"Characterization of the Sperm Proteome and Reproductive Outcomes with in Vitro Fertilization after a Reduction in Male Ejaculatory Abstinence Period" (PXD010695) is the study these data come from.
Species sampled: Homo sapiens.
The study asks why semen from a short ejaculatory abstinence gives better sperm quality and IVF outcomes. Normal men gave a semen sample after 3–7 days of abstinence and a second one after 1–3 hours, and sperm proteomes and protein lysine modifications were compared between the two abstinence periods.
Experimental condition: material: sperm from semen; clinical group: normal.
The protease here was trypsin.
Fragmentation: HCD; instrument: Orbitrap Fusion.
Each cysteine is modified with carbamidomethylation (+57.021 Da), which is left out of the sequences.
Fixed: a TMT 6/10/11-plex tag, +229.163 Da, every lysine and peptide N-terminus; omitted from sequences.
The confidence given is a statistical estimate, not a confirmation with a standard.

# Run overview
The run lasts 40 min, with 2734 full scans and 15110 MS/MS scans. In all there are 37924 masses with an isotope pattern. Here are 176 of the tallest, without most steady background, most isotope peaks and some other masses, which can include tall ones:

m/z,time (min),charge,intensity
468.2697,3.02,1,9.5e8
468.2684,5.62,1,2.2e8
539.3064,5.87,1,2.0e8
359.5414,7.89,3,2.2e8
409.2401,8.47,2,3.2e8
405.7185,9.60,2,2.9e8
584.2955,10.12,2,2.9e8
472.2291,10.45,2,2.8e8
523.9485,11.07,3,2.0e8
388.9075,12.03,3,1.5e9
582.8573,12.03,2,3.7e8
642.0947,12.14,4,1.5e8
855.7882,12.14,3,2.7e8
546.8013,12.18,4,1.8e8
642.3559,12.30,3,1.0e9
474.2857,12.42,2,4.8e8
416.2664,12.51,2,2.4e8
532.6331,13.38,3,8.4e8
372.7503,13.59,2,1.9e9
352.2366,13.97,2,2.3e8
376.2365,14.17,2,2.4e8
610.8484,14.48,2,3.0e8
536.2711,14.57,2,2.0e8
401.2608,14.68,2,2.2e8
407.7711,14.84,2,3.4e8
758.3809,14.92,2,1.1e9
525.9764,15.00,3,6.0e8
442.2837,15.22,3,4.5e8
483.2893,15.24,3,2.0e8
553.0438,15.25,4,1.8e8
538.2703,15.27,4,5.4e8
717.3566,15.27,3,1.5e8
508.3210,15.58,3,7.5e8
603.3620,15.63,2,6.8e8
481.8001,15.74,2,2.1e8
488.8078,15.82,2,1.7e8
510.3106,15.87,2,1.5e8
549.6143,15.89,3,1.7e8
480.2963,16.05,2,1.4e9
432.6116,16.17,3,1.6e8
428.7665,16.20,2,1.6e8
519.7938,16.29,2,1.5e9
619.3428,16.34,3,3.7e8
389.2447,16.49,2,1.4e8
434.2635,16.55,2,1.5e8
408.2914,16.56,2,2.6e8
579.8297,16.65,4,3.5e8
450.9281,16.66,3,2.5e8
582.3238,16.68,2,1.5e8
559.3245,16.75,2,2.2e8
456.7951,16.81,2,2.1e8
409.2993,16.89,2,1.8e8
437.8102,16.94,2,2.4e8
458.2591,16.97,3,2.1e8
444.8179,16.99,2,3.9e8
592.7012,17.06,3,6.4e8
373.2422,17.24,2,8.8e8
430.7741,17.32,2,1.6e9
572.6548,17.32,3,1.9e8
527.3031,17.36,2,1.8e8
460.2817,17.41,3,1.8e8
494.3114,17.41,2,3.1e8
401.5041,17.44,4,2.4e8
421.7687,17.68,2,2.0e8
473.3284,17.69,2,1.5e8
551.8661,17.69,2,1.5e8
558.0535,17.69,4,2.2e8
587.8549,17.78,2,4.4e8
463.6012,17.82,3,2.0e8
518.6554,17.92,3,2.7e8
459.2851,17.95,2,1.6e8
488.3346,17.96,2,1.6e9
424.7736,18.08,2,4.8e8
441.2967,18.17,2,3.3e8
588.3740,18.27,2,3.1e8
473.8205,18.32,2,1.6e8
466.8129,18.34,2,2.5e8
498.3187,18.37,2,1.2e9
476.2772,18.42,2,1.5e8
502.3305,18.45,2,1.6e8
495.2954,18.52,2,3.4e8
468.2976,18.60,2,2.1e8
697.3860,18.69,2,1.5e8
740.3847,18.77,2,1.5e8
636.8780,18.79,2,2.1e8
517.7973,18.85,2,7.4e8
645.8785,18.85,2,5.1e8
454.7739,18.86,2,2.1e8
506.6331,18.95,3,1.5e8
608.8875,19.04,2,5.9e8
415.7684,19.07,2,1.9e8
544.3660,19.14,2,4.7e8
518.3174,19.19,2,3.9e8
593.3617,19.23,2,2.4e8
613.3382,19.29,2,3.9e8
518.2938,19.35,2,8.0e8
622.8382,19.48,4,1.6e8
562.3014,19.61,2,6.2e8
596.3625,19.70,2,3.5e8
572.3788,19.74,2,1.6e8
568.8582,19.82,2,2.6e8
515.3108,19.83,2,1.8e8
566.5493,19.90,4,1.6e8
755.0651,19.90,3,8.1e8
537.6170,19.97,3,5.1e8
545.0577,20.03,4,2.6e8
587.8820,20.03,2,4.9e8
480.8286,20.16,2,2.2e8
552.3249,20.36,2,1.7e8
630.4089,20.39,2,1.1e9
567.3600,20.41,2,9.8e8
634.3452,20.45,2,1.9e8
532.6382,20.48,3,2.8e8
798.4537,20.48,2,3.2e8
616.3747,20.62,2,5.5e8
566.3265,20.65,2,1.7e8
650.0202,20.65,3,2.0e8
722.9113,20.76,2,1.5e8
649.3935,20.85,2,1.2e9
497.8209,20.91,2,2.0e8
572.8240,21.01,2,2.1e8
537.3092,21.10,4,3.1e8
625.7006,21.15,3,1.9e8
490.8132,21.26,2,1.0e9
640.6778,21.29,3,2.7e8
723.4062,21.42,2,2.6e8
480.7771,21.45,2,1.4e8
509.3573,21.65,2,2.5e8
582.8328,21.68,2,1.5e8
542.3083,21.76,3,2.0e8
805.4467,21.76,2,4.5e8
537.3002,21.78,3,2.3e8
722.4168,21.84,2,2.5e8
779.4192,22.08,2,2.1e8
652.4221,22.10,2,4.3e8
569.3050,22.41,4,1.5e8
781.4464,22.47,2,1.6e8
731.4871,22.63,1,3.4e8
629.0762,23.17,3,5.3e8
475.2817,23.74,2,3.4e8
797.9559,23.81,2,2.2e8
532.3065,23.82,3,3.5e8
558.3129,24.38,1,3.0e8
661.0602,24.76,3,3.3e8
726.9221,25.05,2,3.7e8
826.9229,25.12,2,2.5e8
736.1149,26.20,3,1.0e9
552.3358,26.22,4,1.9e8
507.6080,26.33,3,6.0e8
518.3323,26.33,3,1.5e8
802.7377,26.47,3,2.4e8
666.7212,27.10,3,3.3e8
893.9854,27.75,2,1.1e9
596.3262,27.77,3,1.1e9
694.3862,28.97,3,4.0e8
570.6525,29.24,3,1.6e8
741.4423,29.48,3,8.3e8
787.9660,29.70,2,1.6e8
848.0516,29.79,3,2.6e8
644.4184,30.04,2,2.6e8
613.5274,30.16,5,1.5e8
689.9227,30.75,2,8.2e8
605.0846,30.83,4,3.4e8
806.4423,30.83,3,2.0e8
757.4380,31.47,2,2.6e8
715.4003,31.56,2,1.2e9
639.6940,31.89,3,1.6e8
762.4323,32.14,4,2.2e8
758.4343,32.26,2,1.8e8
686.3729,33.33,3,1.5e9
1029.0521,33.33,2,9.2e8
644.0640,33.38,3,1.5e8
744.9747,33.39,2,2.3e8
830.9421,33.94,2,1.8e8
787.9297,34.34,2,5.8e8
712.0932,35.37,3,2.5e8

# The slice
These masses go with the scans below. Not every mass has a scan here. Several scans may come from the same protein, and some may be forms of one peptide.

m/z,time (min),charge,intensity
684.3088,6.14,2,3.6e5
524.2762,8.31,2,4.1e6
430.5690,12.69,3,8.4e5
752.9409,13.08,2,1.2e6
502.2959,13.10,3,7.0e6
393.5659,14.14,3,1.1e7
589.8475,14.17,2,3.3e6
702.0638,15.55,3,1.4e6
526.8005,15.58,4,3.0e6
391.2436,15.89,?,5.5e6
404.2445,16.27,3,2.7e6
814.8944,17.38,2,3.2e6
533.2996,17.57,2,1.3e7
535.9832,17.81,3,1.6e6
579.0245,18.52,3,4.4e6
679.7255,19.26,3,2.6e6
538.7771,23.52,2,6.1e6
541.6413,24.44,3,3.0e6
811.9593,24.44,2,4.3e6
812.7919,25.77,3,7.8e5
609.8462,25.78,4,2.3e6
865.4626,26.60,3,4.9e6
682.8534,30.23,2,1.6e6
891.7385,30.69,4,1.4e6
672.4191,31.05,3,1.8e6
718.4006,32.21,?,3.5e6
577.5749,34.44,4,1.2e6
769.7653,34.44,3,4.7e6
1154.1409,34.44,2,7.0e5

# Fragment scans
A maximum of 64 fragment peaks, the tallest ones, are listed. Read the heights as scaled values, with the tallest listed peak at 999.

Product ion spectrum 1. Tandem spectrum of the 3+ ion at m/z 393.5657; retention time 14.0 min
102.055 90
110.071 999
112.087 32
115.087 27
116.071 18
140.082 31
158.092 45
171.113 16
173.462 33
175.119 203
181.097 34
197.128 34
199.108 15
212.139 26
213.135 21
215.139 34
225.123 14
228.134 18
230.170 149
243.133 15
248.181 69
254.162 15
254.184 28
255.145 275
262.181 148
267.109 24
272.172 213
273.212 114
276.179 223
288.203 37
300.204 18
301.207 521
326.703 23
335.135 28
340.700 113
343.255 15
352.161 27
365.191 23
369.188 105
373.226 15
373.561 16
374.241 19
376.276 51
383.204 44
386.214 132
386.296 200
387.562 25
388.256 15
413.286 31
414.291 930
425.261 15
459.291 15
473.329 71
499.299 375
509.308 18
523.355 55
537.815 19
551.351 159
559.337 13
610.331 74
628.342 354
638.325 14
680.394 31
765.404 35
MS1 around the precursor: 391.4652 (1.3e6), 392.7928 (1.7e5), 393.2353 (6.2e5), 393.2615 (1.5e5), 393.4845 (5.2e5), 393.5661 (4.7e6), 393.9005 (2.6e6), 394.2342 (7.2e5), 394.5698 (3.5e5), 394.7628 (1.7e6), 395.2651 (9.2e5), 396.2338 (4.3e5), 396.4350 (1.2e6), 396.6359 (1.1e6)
Peptide: ALHELNPR 0.99
Protein: Queuosine 5'-phosphate N-glycosylase/hydrolase (QNG1, Q5T6V5)
Annotation: imm H 110.07; b2 414.29; b1 301.21; y4 499.30; y5 628.34; y2-NH3 255.15; b3 2+ 276.18; y2 272.17; y1 175.12; a2 386.30; b3 551.35; tag ion 230.17; y3 386.21; a1 273.21; b4 2+ 340.70; y3-NH3 369.19; imm E 102.06; y5-H2O 610.33; a3 523.36; y1-NH3 158.09; y6 2+ 383.20; y6 765.40; internal EL-CO 215.14; imm R-NH3 112.09; b4 680.39; precursor-H2O 3+ 387.56; internal HE 267.11; internal LN 228.13; internal EL 243.13; y2-H2O 254.16; internal EL-H2O 225.12

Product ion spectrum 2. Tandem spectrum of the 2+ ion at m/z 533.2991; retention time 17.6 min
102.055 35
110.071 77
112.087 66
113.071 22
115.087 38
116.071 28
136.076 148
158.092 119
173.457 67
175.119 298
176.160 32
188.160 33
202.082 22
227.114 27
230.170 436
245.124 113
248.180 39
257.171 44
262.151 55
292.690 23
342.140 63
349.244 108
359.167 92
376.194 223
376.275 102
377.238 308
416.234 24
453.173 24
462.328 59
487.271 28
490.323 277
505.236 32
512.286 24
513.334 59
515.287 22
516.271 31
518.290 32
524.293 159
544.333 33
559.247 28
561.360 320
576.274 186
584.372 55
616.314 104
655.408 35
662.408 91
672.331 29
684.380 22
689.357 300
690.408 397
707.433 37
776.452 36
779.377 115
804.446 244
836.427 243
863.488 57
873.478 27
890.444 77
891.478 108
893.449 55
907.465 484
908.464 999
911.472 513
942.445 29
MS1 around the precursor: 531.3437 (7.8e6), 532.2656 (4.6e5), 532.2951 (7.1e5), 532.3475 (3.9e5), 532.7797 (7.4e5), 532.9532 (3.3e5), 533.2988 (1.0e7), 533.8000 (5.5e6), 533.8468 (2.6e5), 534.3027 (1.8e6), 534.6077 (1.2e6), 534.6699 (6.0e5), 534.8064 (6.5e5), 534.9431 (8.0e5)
Peptide: FIAENSR 0.99
Protein: Queuosine 5'-phosphate N-glycosylase/hydrolase (QNG1, Q5T6V5)
Annotation: tag ion 230.17; b4 690.41; b3 561.36; b1 377.24; y6 689.36; y1 175.12; b2 490.32; b5 804.45; y3 376.19; y5 576.27; precursor-H2O 2+ 524.29; y1-NH3 158.09; y2-NH3 245.12; a1 349.24; b6 891.48; y3-NH3 359.17; a4 662.41; imm R-NH3 112.09; a2 462.33; a6 863.49; y2 262.15; a5 776.45; imm E 102.06; y4 505.24; y6-NH3 672.33; y5-NH3 559.25; internal NS 202.08

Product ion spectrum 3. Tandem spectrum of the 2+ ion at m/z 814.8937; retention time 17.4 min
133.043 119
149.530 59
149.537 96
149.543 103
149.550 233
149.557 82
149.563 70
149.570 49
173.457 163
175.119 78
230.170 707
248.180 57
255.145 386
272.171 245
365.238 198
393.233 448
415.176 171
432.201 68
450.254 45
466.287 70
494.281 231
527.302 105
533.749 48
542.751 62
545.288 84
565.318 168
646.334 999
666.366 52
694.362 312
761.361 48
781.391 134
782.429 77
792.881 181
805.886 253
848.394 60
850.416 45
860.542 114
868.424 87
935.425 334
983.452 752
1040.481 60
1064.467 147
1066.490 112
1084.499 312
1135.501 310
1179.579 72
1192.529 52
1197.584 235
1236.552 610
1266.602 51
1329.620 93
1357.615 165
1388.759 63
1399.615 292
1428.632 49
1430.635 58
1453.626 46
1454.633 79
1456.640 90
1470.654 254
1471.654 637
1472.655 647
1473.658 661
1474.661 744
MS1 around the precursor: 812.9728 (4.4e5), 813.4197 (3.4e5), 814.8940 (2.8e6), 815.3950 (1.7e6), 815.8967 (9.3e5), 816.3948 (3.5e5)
Peptide: YTAESSDTLCPR 0.99
Protein: Isoleucine--tRNA ligase, mitochondrial (IARS2, Q9NSE4)
Annotation: y5 646.33; b7 983.45; tag ion 230.17; y11 1236.55; b1 393.23; y2-NH3 255.15; y8 935.43; b4 694.36; b8 1084.50; y10 1135.50; precursor-H2O 2+ 805.89; y2 272.17; b9 1197.58; b2 494.28; a1 365.24; y3-NH3 415.18; b3 565.32; b10 1357.62; y9 1064.47; b5 781.39; imm C(cam) 133.04; b8-H2O 1066.49; a10 1329.62; b6 868.42; y4 545.29; y1 175.12; b9-H2O 1179.58; a2 466.29; y3 432.20; y7 848.39; a4 666.37; y6 761.36; b6-H2O 850.42

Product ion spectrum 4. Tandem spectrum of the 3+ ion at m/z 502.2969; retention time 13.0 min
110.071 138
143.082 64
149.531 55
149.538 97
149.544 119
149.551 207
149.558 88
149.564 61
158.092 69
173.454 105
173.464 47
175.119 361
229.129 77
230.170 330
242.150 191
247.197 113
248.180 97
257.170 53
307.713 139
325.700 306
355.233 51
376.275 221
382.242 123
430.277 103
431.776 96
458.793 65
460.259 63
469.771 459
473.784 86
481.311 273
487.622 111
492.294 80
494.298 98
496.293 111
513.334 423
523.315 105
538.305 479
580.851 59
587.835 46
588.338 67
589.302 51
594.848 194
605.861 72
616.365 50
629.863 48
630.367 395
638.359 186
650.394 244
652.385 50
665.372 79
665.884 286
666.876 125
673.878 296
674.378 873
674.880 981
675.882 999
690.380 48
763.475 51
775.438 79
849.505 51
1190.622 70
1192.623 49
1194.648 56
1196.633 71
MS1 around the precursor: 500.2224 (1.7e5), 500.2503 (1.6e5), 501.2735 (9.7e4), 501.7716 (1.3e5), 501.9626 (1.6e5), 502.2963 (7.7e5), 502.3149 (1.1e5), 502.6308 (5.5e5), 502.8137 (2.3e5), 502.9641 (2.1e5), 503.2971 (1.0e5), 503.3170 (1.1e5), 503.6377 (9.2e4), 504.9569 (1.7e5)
Peptide: TEEKEIAAR 0.99
Protein: Transducin-like enhancer protein 4 (TLE4, Q04727)
Annotation: b5 2+ 538.31; b7 2+ 630.37; y1 175.12; tag ion 230.17; b8 2+ 665.88; b6 2+ 594.85; precursor-H2O 3+ 496.29; y7 2+ 523.32; y4 430.28; b4 2+ 473.78; y2-NH3 229.13; y1-NH3 158.09; y8 2+ isotope 588.34; y6 2+ 458.79; b2 460.26; b3 589.30; y8 2+ 587.84

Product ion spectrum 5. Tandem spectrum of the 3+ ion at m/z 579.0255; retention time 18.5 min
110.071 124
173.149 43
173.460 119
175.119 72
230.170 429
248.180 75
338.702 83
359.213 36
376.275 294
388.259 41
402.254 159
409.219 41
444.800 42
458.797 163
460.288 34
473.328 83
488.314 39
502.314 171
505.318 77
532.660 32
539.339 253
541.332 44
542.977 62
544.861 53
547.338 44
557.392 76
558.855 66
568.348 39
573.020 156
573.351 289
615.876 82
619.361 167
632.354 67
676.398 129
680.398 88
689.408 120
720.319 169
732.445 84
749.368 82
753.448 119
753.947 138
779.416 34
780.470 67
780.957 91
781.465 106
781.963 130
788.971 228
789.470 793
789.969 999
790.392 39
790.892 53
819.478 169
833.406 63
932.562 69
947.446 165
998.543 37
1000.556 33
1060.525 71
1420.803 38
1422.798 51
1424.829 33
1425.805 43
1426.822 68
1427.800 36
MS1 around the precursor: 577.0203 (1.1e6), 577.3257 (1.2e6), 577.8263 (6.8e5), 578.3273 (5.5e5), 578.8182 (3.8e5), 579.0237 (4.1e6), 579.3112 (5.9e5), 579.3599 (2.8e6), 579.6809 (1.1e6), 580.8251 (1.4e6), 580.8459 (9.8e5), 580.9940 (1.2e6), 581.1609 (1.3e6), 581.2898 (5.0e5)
Peptide: SKELSLNEK 0.99
Protein: Transducin-like enhancer protein 4 (TLE4, Q04727)
Annotation: tag ion 230.17; y1 376.28; precursor-NH3 3+ 573.35; b5 2+ 502.31; y5 819.48; y3 619.36; b4 2+ 458.80; b3 2+ 402.25; precursor-H2O 3+ 573.02; b8 2+ 680.40; y4 732.45; b7 2+ 615.88; y2 505.32; y6 932.56; b6 2+ 558.86

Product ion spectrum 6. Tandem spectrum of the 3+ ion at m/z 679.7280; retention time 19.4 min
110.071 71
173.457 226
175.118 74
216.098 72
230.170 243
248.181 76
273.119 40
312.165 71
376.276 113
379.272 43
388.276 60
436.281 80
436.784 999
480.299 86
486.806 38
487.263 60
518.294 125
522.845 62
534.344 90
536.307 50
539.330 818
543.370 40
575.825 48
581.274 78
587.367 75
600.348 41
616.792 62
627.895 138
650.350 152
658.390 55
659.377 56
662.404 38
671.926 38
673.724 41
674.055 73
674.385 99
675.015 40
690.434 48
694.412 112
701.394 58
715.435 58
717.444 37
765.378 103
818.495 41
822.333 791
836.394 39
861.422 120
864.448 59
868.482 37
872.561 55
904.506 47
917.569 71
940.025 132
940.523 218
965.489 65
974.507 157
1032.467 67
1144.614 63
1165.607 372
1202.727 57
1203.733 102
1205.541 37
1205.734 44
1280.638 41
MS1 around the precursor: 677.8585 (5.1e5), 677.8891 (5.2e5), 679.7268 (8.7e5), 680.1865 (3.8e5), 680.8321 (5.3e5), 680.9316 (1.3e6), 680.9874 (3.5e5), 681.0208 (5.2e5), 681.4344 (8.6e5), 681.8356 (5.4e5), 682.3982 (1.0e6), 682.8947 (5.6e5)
Peptide: GKIN[+0.9840]SITVDNCK 0.99
Protein: Adenylyl cyclase-associated protein 1 (CAP1, Q01518)
Annotation: b4 2+ 436.78; y8 1165.61; tag ion 230.17; y3 650.35; b8-H2O 2+ 627.90; y2-H2O 518.29; y1 376.28; b9 2+ 694.41; y4 765.38; precursor-NH3 3+ isotope 674.39; b5 2+ 480.30; b7 2+ 587.37; precursor-NH3 3+ 674.06; y6 965.49; y5 864.45; b4 872.56; y2 536.31; b3 2+ 379.27; y9 1280.64; precursor-H2O 3+ 673.72

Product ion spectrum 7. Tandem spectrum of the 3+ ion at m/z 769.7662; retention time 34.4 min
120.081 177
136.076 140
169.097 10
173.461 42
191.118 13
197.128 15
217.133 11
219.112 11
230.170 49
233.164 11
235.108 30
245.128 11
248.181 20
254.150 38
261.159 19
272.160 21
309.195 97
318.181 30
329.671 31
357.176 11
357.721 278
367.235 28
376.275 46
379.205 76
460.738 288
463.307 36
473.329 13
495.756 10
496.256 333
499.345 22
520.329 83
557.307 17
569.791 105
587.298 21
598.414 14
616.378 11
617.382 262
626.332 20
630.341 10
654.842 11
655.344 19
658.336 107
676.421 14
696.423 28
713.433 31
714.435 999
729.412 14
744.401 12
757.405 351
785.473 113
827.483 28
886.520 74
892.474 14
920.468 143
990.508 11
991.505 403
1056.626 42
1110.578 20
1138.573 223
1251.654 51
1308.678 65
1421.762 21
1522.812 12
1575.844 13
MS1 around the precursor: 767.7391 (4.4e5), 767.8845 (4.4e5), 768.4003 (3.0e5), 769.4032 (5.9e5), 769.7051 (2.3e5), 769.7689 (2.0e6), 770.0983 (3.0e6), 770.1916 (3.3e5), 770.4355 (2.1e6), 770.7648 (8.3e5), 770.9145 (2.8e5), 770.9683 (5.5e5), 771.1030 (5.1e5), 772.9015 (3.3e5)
Peptide: ENNAVYAFLGLTAPPGSK 0.99
Protein: Adapter SH3BGRL (SH3BGRL, O75368)
Annotation: y5 714.44; b7 991.51; b5 757.41; y5 2+ 357.72; y4 617.38; b8 1138.57; imm F 120.08; b6 920.47; imm Y 136.08; y6 785.47; b4 658.34; y4 2+ 309.20; y3 520.33; y7 886.52; b10 1308.68; b9 1251.65; tag ion 230.17; y1 376.28; y9 1056.63; internal GLT-H2O 254.15; y2 463.31; internal YA 235.11; internal FLG 318.18; y5-H2O 696.42; b11 1421.76; b3 587.30; internal GLT 272.16; a8 1110.58; internal FL 261.16; a5 729.41; a6 892.47; b13-H2O 1575.84; internal AF-CO 191.12; b12 1522.81; internal FL-CO 233.16; internal AF 219.11; internal AP 169.10; a4 630.34

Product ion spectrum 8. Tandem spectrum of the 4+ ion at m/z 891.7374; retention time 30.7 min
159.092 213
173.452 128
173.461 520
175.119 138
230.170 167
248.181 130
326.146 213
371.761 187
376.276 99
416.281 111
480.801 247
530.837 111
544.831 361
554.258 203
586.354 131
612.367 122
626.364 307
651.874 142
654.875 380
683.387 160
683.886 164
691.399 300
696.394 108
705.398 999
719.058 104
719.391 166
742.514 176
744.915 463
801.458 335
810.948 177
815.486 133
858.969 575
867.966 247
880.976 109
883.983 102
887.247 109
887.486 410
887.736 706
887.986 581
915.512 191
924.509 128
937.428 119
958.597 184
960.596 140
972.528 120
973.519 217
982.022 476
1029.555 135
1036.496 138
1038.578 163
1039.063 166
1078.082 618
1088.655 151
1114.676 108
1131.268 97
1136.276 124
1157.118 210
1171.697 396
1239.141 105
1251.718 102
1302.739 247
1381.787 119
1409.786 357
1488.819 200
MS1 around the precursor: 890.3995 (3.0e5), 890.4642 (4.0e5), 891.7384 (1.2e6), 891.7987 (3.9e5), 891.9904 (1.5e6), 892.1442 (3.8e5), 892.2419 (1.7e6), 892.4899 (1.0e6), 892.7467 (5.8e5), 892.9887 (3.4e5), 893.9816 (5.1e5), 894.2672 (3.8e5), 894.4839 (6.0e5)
Peptide: KLMEQYGTPNNIDIWMGGVSEPLKR 0.99
Protein: Myeloperoxidase (MPO, P05164)
Annotation: b8 2+ 705.40; precursor-NH3 4+ isotope 887.74; y17 2+ 1078.08; precursor-NH3 4+ 2nd isotope 887.99; y13 2+ 858.97; b13 2+ 982.02; y11 2+ 744.92; precursor-NH3 4+ 887.49; y9 1171.70; b7 2+ 654.88; b5 2+ 544.83; b8 1409.79; y12 2+ 801.46; b6 2+ 626.36; y10 1302.74; b4 2+ 480.80; b11 2+ 867.97; imm W 159.09; internal PNN 326.15; y19 2+ 1157.12; internal PNNID 554.26; y11 1488.82; y14 2+ 915.51; y4 2+ 371.76; y6 958.60; b10 2+ 810.95; y4 742.51; tag ion 230.17; y17 3+ isotope 719.39; b5 1088.66; y10 2+ 651.87; b4 960.60; y1 175.12; y16 2+ 1029.56; y9 2+ 586.35; b12 2+ 924.51; y15 2+ 972.53; a8 1381.79; b3 2+ 416.28; b8-H2O 2+ 696.39; y8 1114.68; y17 3+ 719.06; b6 1251.72

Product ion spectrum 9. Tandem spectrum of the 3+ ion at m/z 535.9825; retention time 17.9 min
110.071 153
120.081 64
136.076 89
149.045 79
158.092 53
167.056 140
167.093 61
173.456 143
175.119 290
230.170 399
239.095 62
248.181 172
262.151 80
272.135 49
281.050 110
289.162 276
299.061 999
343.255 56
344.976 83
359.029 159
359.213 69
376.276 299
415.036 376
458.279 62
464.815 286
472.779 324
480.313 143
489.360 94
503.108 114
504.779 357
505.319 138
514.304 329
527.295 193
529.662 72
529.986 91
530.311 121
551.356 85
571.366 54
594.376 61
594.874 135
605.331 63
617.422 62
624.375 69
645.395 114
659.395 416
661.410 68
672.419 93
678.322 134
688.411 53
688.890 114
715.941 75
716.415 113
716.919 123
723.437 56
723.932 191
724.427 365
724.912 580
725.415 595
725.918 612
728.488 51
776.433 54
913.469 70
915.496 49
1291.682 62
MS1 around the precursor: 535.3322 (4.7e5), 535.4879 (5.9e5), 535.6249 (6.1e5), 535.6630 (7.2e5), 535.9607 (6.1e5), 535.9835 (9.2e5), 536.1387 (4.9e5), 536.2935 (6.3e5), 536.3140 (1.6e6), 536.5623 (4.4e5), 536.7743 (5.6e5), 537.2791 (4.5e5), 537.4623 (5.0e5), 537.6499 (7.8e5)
Peptide: EVLKPYENR 0.99
Protein: Glutaredoxin-like protein C5orf63 (C5orf63, A6NC05)
Annotation: b7 2+ 659.40; tag ion 230.17; y1 175.12; b4 2+ 464.82; y2 289.16; b6 2+ 594.87; y5 678.32; b8 2+ isotope 716.92; precursor-NH3 3+ 530.31; b8 2+ 716.42; precursor-H2O 3+ 529.99; imm Y 136.08; b1 359.21; y8 2+ 624.38; b2 458.28; b3 571.37; y1-NH3 158.09; y2-NH3 272.14

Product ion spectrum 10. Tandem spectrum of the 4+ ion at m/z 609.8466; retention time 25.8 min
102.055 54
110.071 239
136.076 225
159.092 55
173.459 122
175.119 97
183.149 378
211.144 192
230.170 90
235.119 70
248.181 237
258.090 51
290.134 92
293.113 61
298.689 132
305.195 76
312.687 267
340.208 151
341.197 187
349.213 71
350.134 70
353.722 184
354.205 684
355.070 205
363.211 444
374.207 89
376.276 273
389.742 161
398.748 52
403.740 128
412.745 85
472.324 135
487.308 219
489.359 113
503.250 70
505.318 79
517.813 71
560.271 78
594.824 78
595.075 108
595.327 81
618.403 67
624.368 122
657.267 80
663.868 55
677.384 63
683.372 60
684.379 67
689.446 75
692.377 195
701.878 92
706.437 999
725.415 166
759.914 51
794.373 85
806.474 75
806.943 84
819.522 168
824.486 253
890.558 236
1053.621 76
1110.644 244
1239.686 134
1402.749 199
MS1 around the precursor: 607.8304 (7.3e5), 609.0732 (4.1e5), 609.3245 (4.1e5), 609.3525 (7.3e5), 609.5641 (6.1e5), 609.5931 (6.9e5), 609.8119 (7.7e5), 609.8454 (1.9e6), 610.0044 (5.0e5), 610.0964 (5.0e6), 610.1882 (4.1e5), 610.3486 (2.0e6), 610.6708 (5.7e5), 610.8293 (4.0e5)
Peptide: GVTHTVPIYEGYALPHAILR 0.99
Protein: Actin, cytoplasmic 2 (ACTG1, P63261) (or a close relative)
Annotation: y6 706.44; b5-H2O 2+ 354.21; b5 2+ 363.21; internal PI-CO 183.15; b4 2+ 312.69; b6 824.49; y10 1110.64; imm H 110.07; y8 890.56; imm Y 136.08; b3 487.31; y12 1402.75; b11 2+ 692.38; internal PI 211.14; y6 2+ 353.72; y7 819.52; b5 725.42; y4 472.32; y11 1239.69; b6-H2O 2+ 403.74; b4 624.37; y1 175.12; y12 2+ 701.88; tag ion 230.17; internal PIY 374.21; b6 2+ 412.75; y14 2+ 806.94; internal PIYEG 560.27; y9 1053.62; y5 2+ 305.20; b6-H2O 806.47; b8 2+ 517.81; internal YEG 350.13; internal PH 235.12; internal PIYE 503.25; y18 3+ 684.38; internal YE 293.11; b11-H2O 2+ 683.37; b10 2+ 663.87; imm E 102.06

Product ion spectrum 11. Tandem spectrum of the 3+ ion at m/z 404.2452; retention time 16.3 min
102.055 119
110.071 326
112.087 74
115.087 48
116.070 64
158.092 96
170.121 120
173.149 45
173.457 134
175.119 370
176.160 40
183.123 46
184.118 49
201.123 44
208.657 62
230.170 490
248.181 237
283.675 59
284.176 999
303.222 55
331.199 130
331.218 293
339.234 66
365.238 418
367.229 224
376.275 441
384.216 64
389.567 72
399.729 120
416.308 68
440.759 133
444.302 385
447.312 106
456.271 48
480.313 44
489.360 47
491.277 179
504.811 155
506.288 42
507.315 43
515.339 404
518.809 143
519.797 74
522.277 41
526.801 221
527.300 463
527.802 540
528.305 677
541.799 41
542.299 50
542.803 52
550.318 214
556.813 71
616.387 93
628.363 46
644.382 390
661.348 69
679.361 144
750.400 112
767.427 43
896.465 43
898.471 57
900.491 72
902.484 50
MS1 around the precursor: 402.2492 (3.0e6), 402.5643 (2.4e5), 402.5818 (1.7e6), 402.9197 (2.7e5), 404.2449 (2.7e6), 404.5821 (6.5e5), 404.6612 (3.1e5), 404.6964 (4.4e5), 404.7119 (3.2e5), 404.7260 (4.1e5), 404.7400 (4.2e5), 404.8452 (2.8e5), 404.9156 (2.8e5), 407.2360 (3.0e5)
Peptide: SIHEALRR 0.50
Protein: Junction-mediating and -regulatory protein (JMY, Q8N9B5), if the peptide is right
Annotation: b3 2+ 284.18; tag ion 230.17; y4 515.34; y5 644.38; y3 444.30; y1 175.12; imm H 110.07; y2 331.22; b7 2+ 518.81; b6 2+ 440.76; imm E 102.06; y1-NH3 158.09; imm R-NH3 112.09; b5 2+ 384.22; b5 767.43

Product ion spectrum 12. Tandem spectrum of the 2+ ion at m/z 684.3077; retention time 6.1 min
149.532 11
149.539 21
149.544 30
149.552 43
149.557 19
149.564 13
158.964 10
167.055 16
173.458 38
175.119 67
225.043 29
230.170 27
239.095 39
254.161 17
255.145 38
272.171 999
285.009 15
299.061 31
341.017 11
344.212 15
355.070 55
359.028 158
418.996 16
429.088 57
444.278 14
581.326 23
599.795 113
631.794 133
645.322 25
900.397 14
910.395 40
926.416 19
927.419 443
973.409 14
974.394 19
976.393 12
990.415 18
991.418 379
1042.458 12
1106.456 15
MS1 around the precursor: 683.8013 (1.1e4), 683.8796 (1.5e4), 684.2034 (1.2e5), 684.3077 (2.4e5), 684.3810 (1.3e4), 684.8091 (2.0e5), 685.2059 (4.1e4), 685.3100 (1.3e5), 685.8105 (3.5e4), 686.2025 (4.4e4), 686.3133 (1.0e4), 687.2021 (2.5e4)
Peptide: unassigned

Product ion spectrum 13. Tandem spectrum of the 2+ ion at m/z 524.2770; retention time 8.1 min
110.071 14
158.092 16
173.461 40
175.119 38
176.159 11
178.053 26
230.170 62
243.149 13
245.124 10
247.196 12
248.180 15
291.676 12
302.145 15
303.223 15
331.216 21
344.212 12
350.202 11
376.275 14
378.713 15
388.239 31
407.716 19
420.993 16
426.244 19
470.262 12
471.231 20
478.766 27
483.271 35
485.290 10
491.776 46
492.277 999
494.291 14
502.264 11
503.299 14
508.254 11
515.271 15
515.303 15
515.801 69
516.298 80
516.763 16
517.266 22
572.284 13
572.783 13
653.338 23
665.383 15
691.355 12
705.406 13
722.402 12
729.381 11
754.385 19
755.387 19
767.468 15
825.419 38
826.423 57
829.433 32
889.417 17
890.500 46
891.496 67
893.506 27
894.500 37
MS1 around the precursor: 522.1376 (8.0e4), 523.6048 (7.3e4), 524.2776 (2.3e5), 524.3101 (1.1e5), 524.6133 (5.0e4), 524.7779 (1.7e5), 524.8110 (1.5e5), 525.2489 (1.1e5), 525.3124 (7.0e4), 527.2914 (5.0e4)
Peptide: TGPPM[+15.9949]GSR 0.90
Protein: Eukaryotic translation initiation factor 4H (EIF4H, Q15056)
Annotation: precursor-CH4SO 2+ 492.28; tag ion 230.17; y1 175.12; b2 388.24; y7-CH4SO 653.34; b1 331.22; y1-NH3 158.09; y3-NH3 302.15; b5-CH4SO 665.38; a1 303.22; precursor-H2O 2+ 515.27; b6-CH4SO 722.40; b5 729.38; y2-NH3 245.12; b3 485.29

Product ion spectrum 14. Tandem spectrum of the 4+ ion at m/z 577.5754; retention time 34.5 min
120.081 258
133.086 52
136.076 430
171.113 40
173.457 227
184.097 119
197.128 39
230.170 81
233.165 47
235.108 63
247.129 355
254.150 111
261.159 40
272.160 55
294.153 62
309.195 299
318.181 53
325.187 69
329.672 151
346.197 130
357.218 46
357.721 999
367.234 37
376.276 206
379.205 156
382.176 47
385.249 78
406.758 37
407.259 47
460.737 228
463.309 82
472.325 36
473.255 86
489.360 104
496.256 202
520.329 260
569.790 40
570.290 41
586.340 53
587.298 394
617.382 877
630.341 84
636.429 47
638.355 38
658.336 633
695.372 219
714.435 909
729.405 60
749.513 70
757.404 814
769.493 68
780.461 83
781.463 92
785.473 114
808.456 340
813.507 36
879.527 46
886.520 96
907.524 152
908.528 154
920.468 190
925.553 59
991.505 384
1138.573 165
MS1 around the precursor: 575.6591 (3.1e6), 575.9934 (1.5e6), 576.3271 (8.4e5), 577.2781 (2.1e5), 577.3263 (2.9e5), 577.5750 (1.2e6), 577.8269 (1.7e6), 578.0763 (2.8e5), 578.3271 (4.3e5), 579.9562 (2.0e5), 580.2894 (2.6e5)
Same neutral mass as scan 7, at another charge and at about the same time. Recurring here: scan 7's y2, y3, y4, y4 2+, y5, y5 2+, y6 and y7.
Peptide: ENNAVYAFLGLTAPPGSK 0.99
Protein: Adapter SH3BGRL (SH3BGRL, O75368)
Annotation: y5 2+ 357.72; y5 714.44; y4 617.38; b5 757.40; b4 658.34; imm Y 136.08; b3 587.30; b7 991.51; y4 2+ 309.20; y3 520.33; imm F 120.08; y1 376.28; b6 920.47; b8 1138.57; y6 785.47; internal GLT-H2O 254.15; y7 886.52; b2 473.26; a4 630.34; y2 463.31; tag ion 230.17; internal YA 235.11; a5 729.41; internal GLT 272.16; internal FLG 318.18; internal YAF 382.18; internal FL-CO 233.17; internal FL 261.16; internal AV 171.11

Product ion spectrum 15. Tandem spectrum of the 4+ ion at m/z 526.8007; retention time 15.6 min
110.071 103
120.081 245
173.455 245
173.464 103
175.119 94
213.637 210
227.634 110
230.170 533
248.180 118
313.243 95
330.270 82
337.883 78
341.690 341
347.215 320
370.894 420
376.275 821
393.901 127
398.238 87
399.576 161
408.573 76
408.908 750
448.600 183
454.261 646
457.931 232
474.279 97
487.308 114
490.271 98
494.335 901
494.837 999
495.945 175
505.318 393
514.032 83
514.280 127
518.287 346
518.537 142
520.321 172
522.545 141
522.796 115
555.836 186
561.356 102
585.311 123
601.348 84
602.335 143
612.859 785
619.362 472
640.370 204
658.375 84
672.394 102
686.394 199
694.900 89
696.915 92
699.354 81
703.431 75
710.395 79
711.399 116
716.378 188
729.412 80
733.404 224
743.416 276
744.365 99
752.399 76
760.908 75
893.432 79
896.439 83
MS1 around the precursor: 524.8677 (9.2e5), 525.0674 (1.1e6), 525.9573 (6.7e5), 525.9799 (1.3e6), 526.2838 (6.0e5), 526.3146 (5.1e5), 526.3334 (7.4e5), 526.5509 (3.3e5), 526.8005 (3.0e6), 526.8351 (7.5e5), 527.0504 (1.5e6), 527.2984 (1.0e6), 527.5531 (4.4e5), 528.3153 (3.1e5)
Peptide: SHIDKANFNNEK 0.99
Protein: Acylphosphatase-1 (ACYP1, P07311)
Annotation: y1 376.28; b7 2+ 612.86; b7 3+ 408.91; b2 454.26; tag ion 230.17; y3 619.36; b6 3+ 370.89; y2 505.32; b4 2+ 341.69; b5 3+ 347.22; b9 2+ 743.42; imm F 120.08; b8 3+ 457.93; y4 733.40; b8 2+ 686.39; y4-NH3 716.38; b6 2+ 555.84; b9 3+ 495.95; b5 2+ 520.32; y3-NH3 602.34; precursor-NH3 4+ 522.55; precursor-NH3 4+ isotope 522.80; y2-H2O 487.31; b2 2+ 227.63; imm H 110.07; y3-H2O 601.35; internal DKAN 658.38; y9-NH3 2+ 760.91

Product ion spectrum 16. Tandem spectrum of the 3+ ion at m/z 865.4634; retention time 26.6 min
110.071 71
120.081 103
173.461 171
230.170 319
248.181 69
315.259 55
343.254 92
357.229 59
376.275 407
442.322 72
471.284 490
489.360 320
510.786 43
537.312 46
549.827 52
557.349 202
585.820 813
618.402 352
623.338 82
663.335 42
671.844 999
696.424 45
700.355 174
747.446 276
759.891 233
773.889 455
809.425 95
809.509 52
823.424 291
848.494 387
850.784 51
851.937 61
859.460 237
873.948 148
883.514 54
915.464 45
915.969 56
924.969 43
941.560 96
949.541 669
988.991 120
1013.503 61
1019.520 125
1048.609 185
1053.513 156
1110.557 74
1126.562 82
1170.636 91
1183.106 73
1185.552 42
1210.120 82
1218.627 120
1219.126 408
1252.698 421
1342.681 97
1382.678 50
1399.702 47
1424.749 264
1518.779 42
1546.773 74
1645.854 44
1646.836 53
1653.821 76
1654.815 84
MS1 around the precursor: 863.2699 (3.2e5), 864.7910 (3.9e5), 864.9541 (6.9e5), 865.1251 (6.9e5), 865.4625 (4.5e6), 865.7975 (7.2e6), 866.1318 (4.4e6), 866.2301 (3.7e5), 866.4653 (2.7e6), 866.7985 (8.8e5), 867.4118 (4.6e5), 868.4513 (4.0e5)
Peptide: IVDRIDNDGDGFVTTEELK 0.99
Protein: Reticulocalbin-1 (RCN1, Q15293)
Annotation: b10 2+ 671.84; b8 2+ 585.82; y6 949.54; b6 2+ 471.28; b12 2+ 773.89; y9 1252.70; y1 376.28; y5 848.49; y3 618.40; y2 489.36; tag ion 230.17; b13 2+ 823.42; y4 747.45; y11 1424.75; precursor-H2O 3+ 859.46; b3 557.35; y7 1048.61; b11 2+ 700.36; b17 2+ 1053.51; b14 2+ 873.95; y16 2+ 1019.52; b16 2+ 988.99; imm F 120.08; b10 1342.68; b6 941.56; b1 343.25; b8 1170.64; y13 isotope 1654.82; y18 2+ 1126.56; y13 1653.82; b12 1546.77; b2 442.32; b4 2+ 357.23; b15-H2O 2+ isotope 915.97; a1 315.26; b5-NH3 809.51; b11-NH3 1382.68; b11 1399.70; b4-NH3 696.42; b15-H2O 2+ 915.46; b13 1645.85; b10-NH3 2+ 663.34; a12 1518.78

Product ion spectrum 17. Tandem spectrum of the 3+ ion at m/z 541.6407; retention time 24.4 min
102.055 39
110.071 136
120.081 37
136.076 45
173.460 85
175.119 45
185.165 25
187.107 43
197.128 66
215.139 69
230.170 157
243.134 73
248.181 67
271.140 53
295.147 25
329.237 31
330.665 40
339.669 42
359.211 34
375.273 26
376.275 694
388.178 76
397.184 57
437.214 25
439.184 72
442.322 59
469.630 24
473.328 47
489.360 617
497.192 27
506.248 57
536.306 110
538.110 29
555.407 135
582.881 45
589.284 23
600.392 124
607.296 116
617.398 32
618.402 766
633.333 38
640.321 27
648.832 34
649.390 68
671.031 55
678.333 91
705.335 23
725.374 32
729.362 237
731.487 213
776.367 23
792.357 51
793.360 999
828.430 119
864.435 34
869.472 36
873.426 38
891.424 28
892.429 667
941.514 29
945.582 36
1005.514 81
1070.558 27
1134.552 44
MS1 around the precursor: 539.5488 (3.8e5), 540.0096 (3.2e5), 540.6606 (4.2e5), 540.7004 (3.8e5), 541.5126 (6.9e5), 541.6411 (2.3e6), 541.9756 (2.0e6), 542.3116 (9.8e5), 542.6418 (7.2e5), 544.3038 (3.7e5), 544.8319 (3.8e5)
Peptide: EM[+15.9949]TADVIELK 0.99
Protein: Isoleucine--tRNA ligase, mitochondrial (IARS2, Q9NSE4)
Annotation: b5 793.36; y3 618.40; y1 376.28; b6 892.43; y2 489.36; b5-CH4SO 729.36; y4 731.49; tag ion 230.17; y3-H2O 600.39; b6-CH4SO 828.43; b3 607.30; b4 678.33; b7 1005.51; internal IE 243.13; internal IE-CO 215.14; b2 506.25; b8 1134.55; imm E 102.06; y6 945.58; b1 359.21; a6 864.44; b7-CH4SO 941.51; b8-CH4SO 1070.56; b3-H2O 589.28

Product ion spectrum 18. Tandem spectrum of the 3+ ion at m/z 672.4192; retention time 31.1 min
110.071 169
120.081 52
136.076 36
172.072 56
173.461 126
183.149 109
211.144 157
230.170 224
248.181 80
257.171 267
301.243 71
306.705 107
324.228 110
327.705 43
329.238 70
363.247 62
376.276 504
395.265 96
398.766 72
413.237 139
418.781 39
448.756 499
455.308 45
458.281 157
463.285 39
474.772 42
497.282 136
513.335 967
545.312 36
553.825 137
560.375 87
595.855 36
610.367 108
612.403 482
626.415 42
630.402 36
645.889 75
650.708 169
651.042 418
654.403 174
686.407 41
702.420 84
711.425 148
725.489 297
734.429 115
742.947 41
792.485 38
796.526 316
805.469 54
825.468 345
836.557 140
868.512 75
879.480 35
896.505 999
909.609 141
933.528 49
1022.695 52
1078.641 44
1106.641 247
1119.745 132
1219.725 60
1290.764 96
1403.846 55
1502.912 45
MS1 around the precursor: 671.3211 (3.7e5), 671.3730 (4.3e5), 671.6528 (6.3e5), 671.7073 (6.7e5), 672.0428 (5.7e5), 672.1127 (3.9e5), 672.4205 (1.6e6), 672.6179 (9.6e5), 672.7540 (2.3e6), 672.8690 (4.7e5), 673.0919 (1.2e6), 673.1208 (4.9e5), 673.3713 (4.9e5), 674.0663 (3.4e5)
Peptide: VEPVGNAPLLALVHK 0.99
Protein: E3 ubiquitin-protein ligase TRIP12 (TRIP12, Q14669)
Annotation: b7 896.51; y2 513.34; y1 376.28; y3 612.40; b6 825.47; y5 796.53; y4 725.49; y2 2+ 257.17; b9 1106.64; tag ion 230.17; b4 654.40; imm H 110.07; internal PL 211.14; b2 458.28; b5 711.43; y6 909.61; y8 1119.75; internal PLL 324.23; internal PL-CO 183.15; y3 2+ 306.71; b11 1290.76; internal APLL 395.27; y8 2+ 560.38; a7 868.51; y5 2+ 398.77; a1 301.24; b1 329.24; y4 2+ 363.25; b10 1219.73; internal GN 172.07; b12 1403.85; y7 1022.70; b13 1502.91; y6 2+ 455.31; a9 1078.64; b7-NH3 879.48

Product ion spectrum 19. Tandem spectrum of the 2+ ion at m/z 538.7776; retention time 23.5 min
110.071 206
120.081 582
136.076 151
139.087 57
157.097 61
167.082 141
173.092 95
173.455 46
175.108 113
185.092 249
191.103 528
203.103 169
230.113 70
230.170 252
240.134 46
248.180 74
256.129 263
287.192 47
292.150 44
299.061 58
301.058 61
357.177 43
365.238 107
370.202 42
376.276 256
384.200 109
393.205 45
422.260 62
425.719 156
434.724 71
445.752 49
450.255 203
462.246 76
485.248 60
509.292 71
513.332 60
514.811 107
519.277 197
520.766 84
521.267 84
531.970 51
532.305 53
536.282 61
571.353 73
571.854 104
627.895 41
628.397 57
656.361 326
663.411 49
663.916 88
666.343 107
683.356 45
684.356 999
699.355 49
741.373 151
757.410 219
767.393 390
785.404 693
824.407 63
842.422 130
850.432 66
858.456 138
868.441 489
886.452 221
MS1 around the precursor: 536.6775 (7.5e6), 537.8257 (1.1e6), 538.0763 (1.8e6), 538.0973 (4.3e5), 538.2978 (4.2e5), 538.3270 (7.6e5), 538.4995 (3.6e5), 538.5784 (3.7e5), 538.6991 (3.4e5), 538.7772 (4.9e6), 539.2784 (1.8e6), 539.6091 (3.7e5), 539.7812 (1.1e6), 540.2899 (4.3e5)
Peptide: GYSFTTTA 0.98
Protein: Actin, cytoplasmic 2 (ACTG1, P63261) (or a close relative)
Annotation: b4 684.36; b5 785.40; imm F 120.08; y2 191.10; b6-H2O 868.44; b5-H2O 767.39; a4 656.36; tag ion 230.17; internal TT-H2O 185.09; b6 886.45; a5 757.41; b2 450.26; b3-H2O 519.28; internal TT 203.10; imm Y 136.08; a6 858.46; internal TT-CO 175.11; b4-H2O 666.34; y2-H2O 173.09; a3 509.29; a2 422.26; b1 287.19; y3 292.15

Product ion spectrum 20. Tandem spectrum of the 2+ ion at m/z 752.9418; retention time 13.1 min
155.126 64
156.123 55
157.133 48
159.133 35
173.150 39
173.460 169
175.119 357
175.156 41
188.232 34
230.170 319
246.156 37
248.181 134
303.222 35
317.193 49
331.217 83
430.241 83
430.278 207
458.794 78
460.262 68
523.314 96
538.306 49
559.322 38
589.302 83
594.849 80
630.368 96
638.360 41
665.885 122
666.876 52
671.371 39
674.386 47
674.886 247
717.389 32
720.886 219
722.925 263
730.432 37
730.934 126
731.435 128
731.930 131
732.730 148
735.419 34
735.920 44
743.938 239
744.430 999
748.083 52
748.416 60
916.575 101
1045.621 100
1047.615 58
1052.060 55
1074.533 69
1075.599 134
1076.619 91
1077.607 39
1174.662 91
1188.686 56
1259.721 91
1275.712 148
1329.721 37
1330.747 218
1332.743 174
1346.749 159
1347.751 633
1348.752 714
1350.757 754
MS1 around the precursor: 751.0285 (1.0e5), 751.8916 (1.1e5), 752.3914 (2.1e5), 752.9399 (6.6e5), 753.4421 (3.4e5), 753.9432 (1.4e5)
Same neutral mass as scan 4, at another charge and at about the same time. The peaks in common include scan 4's b5 2+, b6 2+, b7 2+, b8 2+, y1, y4, y6 2+ and y7 2+.
Peptide: TEEKEIAAR 0.99
Protein: Transducin-like enhancer protein 4 (TLE4, Q04727)
Annotation: precursor-NH3 2+ 744.43; y1 175.12; tag ion 230.17; precursor-H2O 2+ 743.94; b8 1330.75; y4 430.28; b5 1075.60; b8 2+ 665.89; y6 916.58; y7 1045.62; b7 2+ 630.37; y7 2+ 523.31; b7 1259.72; y8 1174.66; b3 589.30; b1 331.22; b6 2+ 594.85; y6 2+ 458.79; b2 460.26; a5 1047.62; b6 1188.69; y3 317.19; b5 2+ 538.31; y5 559.32; y2 246.16; a1 303.22

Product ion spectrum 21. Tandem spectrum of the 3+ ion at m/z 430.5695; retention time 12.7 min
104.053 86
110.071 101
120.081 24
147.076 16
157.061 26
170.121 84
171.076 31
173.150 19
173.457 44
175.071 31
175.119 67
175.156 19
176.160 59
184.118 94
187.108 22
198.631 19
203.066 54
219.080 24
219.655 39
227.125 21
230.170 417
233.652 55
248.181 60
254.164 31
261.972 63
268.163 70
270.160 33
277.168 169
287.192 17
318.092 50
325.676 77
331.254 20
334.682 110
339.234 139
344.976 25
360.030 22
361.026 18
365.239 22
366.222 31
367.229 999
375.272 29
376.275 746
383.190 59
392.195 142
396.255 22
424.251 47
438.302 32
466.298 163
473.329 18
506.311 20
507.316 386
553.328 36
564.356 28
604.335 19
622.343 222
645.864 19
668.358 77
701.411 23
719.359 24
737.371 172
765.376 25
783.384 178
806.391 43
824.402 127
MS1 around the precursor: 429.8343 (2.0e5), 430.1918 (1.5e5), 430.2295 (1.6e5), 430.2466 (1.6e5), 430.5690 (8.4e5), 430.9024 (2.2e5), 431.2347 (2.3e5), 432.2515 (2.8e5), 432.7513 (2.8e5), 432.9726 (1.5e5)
Peptide: HVSDDMK 0.99
Protein: Adenylyl cyclase-associated protein 1 (CAP1, Q01518)
Annotation: b1 367.23; y1 376.28; tag ion 230.17; y2 507.32; y3 622.34; b5 783.38; y4 737.37; b3 2+ 277.17; b2 466.30; b5 2+ 392.20; a1 339.23; y5 824.40; b4 2+ 334.68; imm H 110.07; b1 2+ 184.12; imm M 104.05; b4-H2O 2+ 325.68; b4 668.36; b3-H2O 2+ 268.16; b5-H2O 2+ 383.19; b2 2+ 233.65; internal SD 203.07; internal SDD 318.09; y5-H2O 806.39; b3 553.33; a2 438.30; y2 2+ 254.16; internal SD-CO 175.07; b5-H2O 765.38; y4-H2O 719.36; internal VS 187.11; y3-H2O 604.34

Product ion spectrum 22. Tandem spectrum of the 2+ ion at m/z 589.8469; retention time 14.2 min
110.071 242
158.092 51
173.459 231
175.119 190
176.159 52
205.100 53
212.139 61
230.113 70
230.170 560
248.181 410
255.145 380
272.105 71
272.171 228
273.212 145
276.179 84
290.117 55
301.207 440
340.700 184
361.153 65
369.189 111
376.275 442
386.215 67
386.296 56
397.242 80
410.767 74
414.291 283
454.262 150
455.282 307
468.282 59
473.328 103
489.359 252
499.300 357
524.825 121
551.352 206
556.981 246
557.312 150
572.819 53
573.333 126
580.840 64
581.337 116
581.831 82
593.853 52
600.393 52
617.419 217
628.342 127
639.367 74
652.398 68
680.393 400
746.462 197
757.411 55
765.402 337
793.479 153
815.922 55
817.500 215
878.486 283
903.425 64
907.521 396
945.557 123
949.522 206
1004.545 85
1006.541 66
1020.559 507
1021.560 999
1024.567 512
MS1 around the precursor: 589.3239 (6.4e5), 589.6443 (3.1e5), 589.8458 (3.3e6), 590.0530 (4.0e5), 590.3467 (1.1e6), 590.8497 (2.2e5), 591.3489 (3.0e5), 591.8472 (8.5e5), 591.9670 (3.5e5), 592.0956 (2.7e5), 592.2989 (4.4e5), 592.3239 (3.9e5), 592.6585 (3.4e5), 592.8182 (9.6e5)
The same neutral mass as scan 1, at another charge and at about the same time. Recurring here: that scan's b4, b4 2+, y1, y2, y3, y4, y5 and y6.
Peptide: ALHELNPR 0.99
Protein: Queuosine 5'-phosphate N-glycosylase/hydrolase (QNG1, Q5T6V5)
Annotation: tag ion 230.17; b1 301.21; b4 680.39; b6 907.52; y2-NH3 255.15; y4 499.30; y6 765.40; b2 414.29; y7 878.49; imm H 110.07; y2 272.17; b3 551.35; y1 175.12; b4 2+ 340.70; b5 793.48; b6 2+ 454.26; a1 273.21; y5 628.34; precursor-NH3 2+ 581.34; y3-NH3 369.19; b5 2+ 397.24; a4 652.40; y3 386.22; precursor-H2O 2+ 580.84; a2 386.30; y1-NH3 158.09

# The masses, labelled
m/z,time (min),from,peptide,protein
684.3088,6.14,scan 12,unknown,-
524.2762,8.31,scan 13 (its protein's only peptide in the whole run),TGPPM[+15.9949]GSR,EIF4H (rests on one peptide)
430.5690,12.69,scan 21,HVSDDMK,CAP1
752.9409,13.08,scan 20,TEEKEIAAR,TLE4
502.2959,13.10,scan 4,TEEKEIAAR,TLE4
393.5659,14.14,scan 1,ALHELNPR,QNG1
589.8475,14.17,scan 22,ALHELNPR,QNG1
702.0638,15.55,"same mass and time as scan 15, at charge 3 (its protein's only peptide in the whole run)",SHIDKANFNNEK,ACYP1 (rests on one peptide)
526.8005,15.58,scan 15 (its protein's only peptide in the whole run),SHIDKANFNNEK,ACYP1 (rests on one peptide)
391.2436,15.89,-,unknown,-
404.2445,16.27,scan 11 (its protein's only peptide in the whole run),SIHEALRR (only a guess),"JMY, if the peptide is right (rests on one peptide)"
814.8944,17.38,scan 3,YTAESSDTLCPR,IARS2
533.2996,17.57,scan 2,FIAENSR,QNG1
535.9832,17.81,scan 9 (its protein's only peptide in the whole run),EVLKPYENR,C5orf63 (rests on one peptide)
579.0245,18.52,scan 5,SKELSLNEK,TLE4
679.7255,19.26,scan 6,GKIN[+0.9840]SITVDNCK,CAP1
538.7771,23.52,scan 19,GYSFTTTA,ACTG1 (or a close relative)
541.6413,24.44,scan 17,EM[+15.9949]TADVIELK,IARS2
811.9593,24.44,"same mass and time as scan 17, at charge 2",EM[+15.9949]TADVIELK,IARS2
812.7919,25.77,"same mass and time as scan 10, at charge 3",GVTHTVPIYEGYALPHAILR,ACTG1 (or a close relative)
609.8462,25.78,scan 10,GVTHTVPIYEGYALPHAILR,ACTG1 (or a close relative)
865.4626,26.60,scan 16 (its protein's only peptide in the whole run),IVDRIDNDGDGFVTTEELK,RCN1 (rests on one peptide)
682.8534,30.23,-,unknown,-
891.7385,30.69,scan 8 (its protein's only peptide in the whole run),KLMEQYGTPNNIDIWMGGVSEPLKR,MPO (rests on one peptide)
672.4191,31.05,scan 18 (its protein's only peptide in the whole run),VEPVGNAPLLALVHK,TRIP12 (rests on one peptide)
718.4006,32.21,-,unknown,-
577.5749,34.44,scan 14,ENNAVYAFLGLTAPPGSK,SH3BGRL
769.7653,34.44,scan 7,ENNAVYAFLGLTAPPGSK,SH3BGRL
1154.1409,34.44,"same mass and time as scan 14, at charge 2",ENNAVYAFLGLTAPPGSK,SH3BGRL

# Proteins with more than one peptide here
- Scans 1, 2 and 22: 2 peptides of Queuosine 5'-phosphate N-glycosylase/hydrolase (QNG1, Q5T6V5). These scans cover residues 13-19 and 51-58 of its 341 residues.
- Scans 3 and 17: 2 peptides of Isoleucine--tRNA ligase, mitochondrial (IARS2, Q9NSE4). These scans cover residues 948-957 and 993-1004 of its 1012 residues.
- Scans 4, 5 and 20: 2 peptides of Transducin-like enhancer protein 4 (TLE4, Q04727). These scans cover residues 234-242 and 307-315 of its 773 residues.
- Scans 6 and 21: 2 peptides of Adenylyl cyclase-associated protein 1 (CAP1, Q01518). These scans cover residues 273-279 and 365-376 of its 475 residues.
- Scans 10 and 19: 2 peptides of Actin, cytoplasmic 2 (ACTG1, P63261). These scans cover residues 158-177 and 197-204 of its 375 residues. Each could also come from a close relative.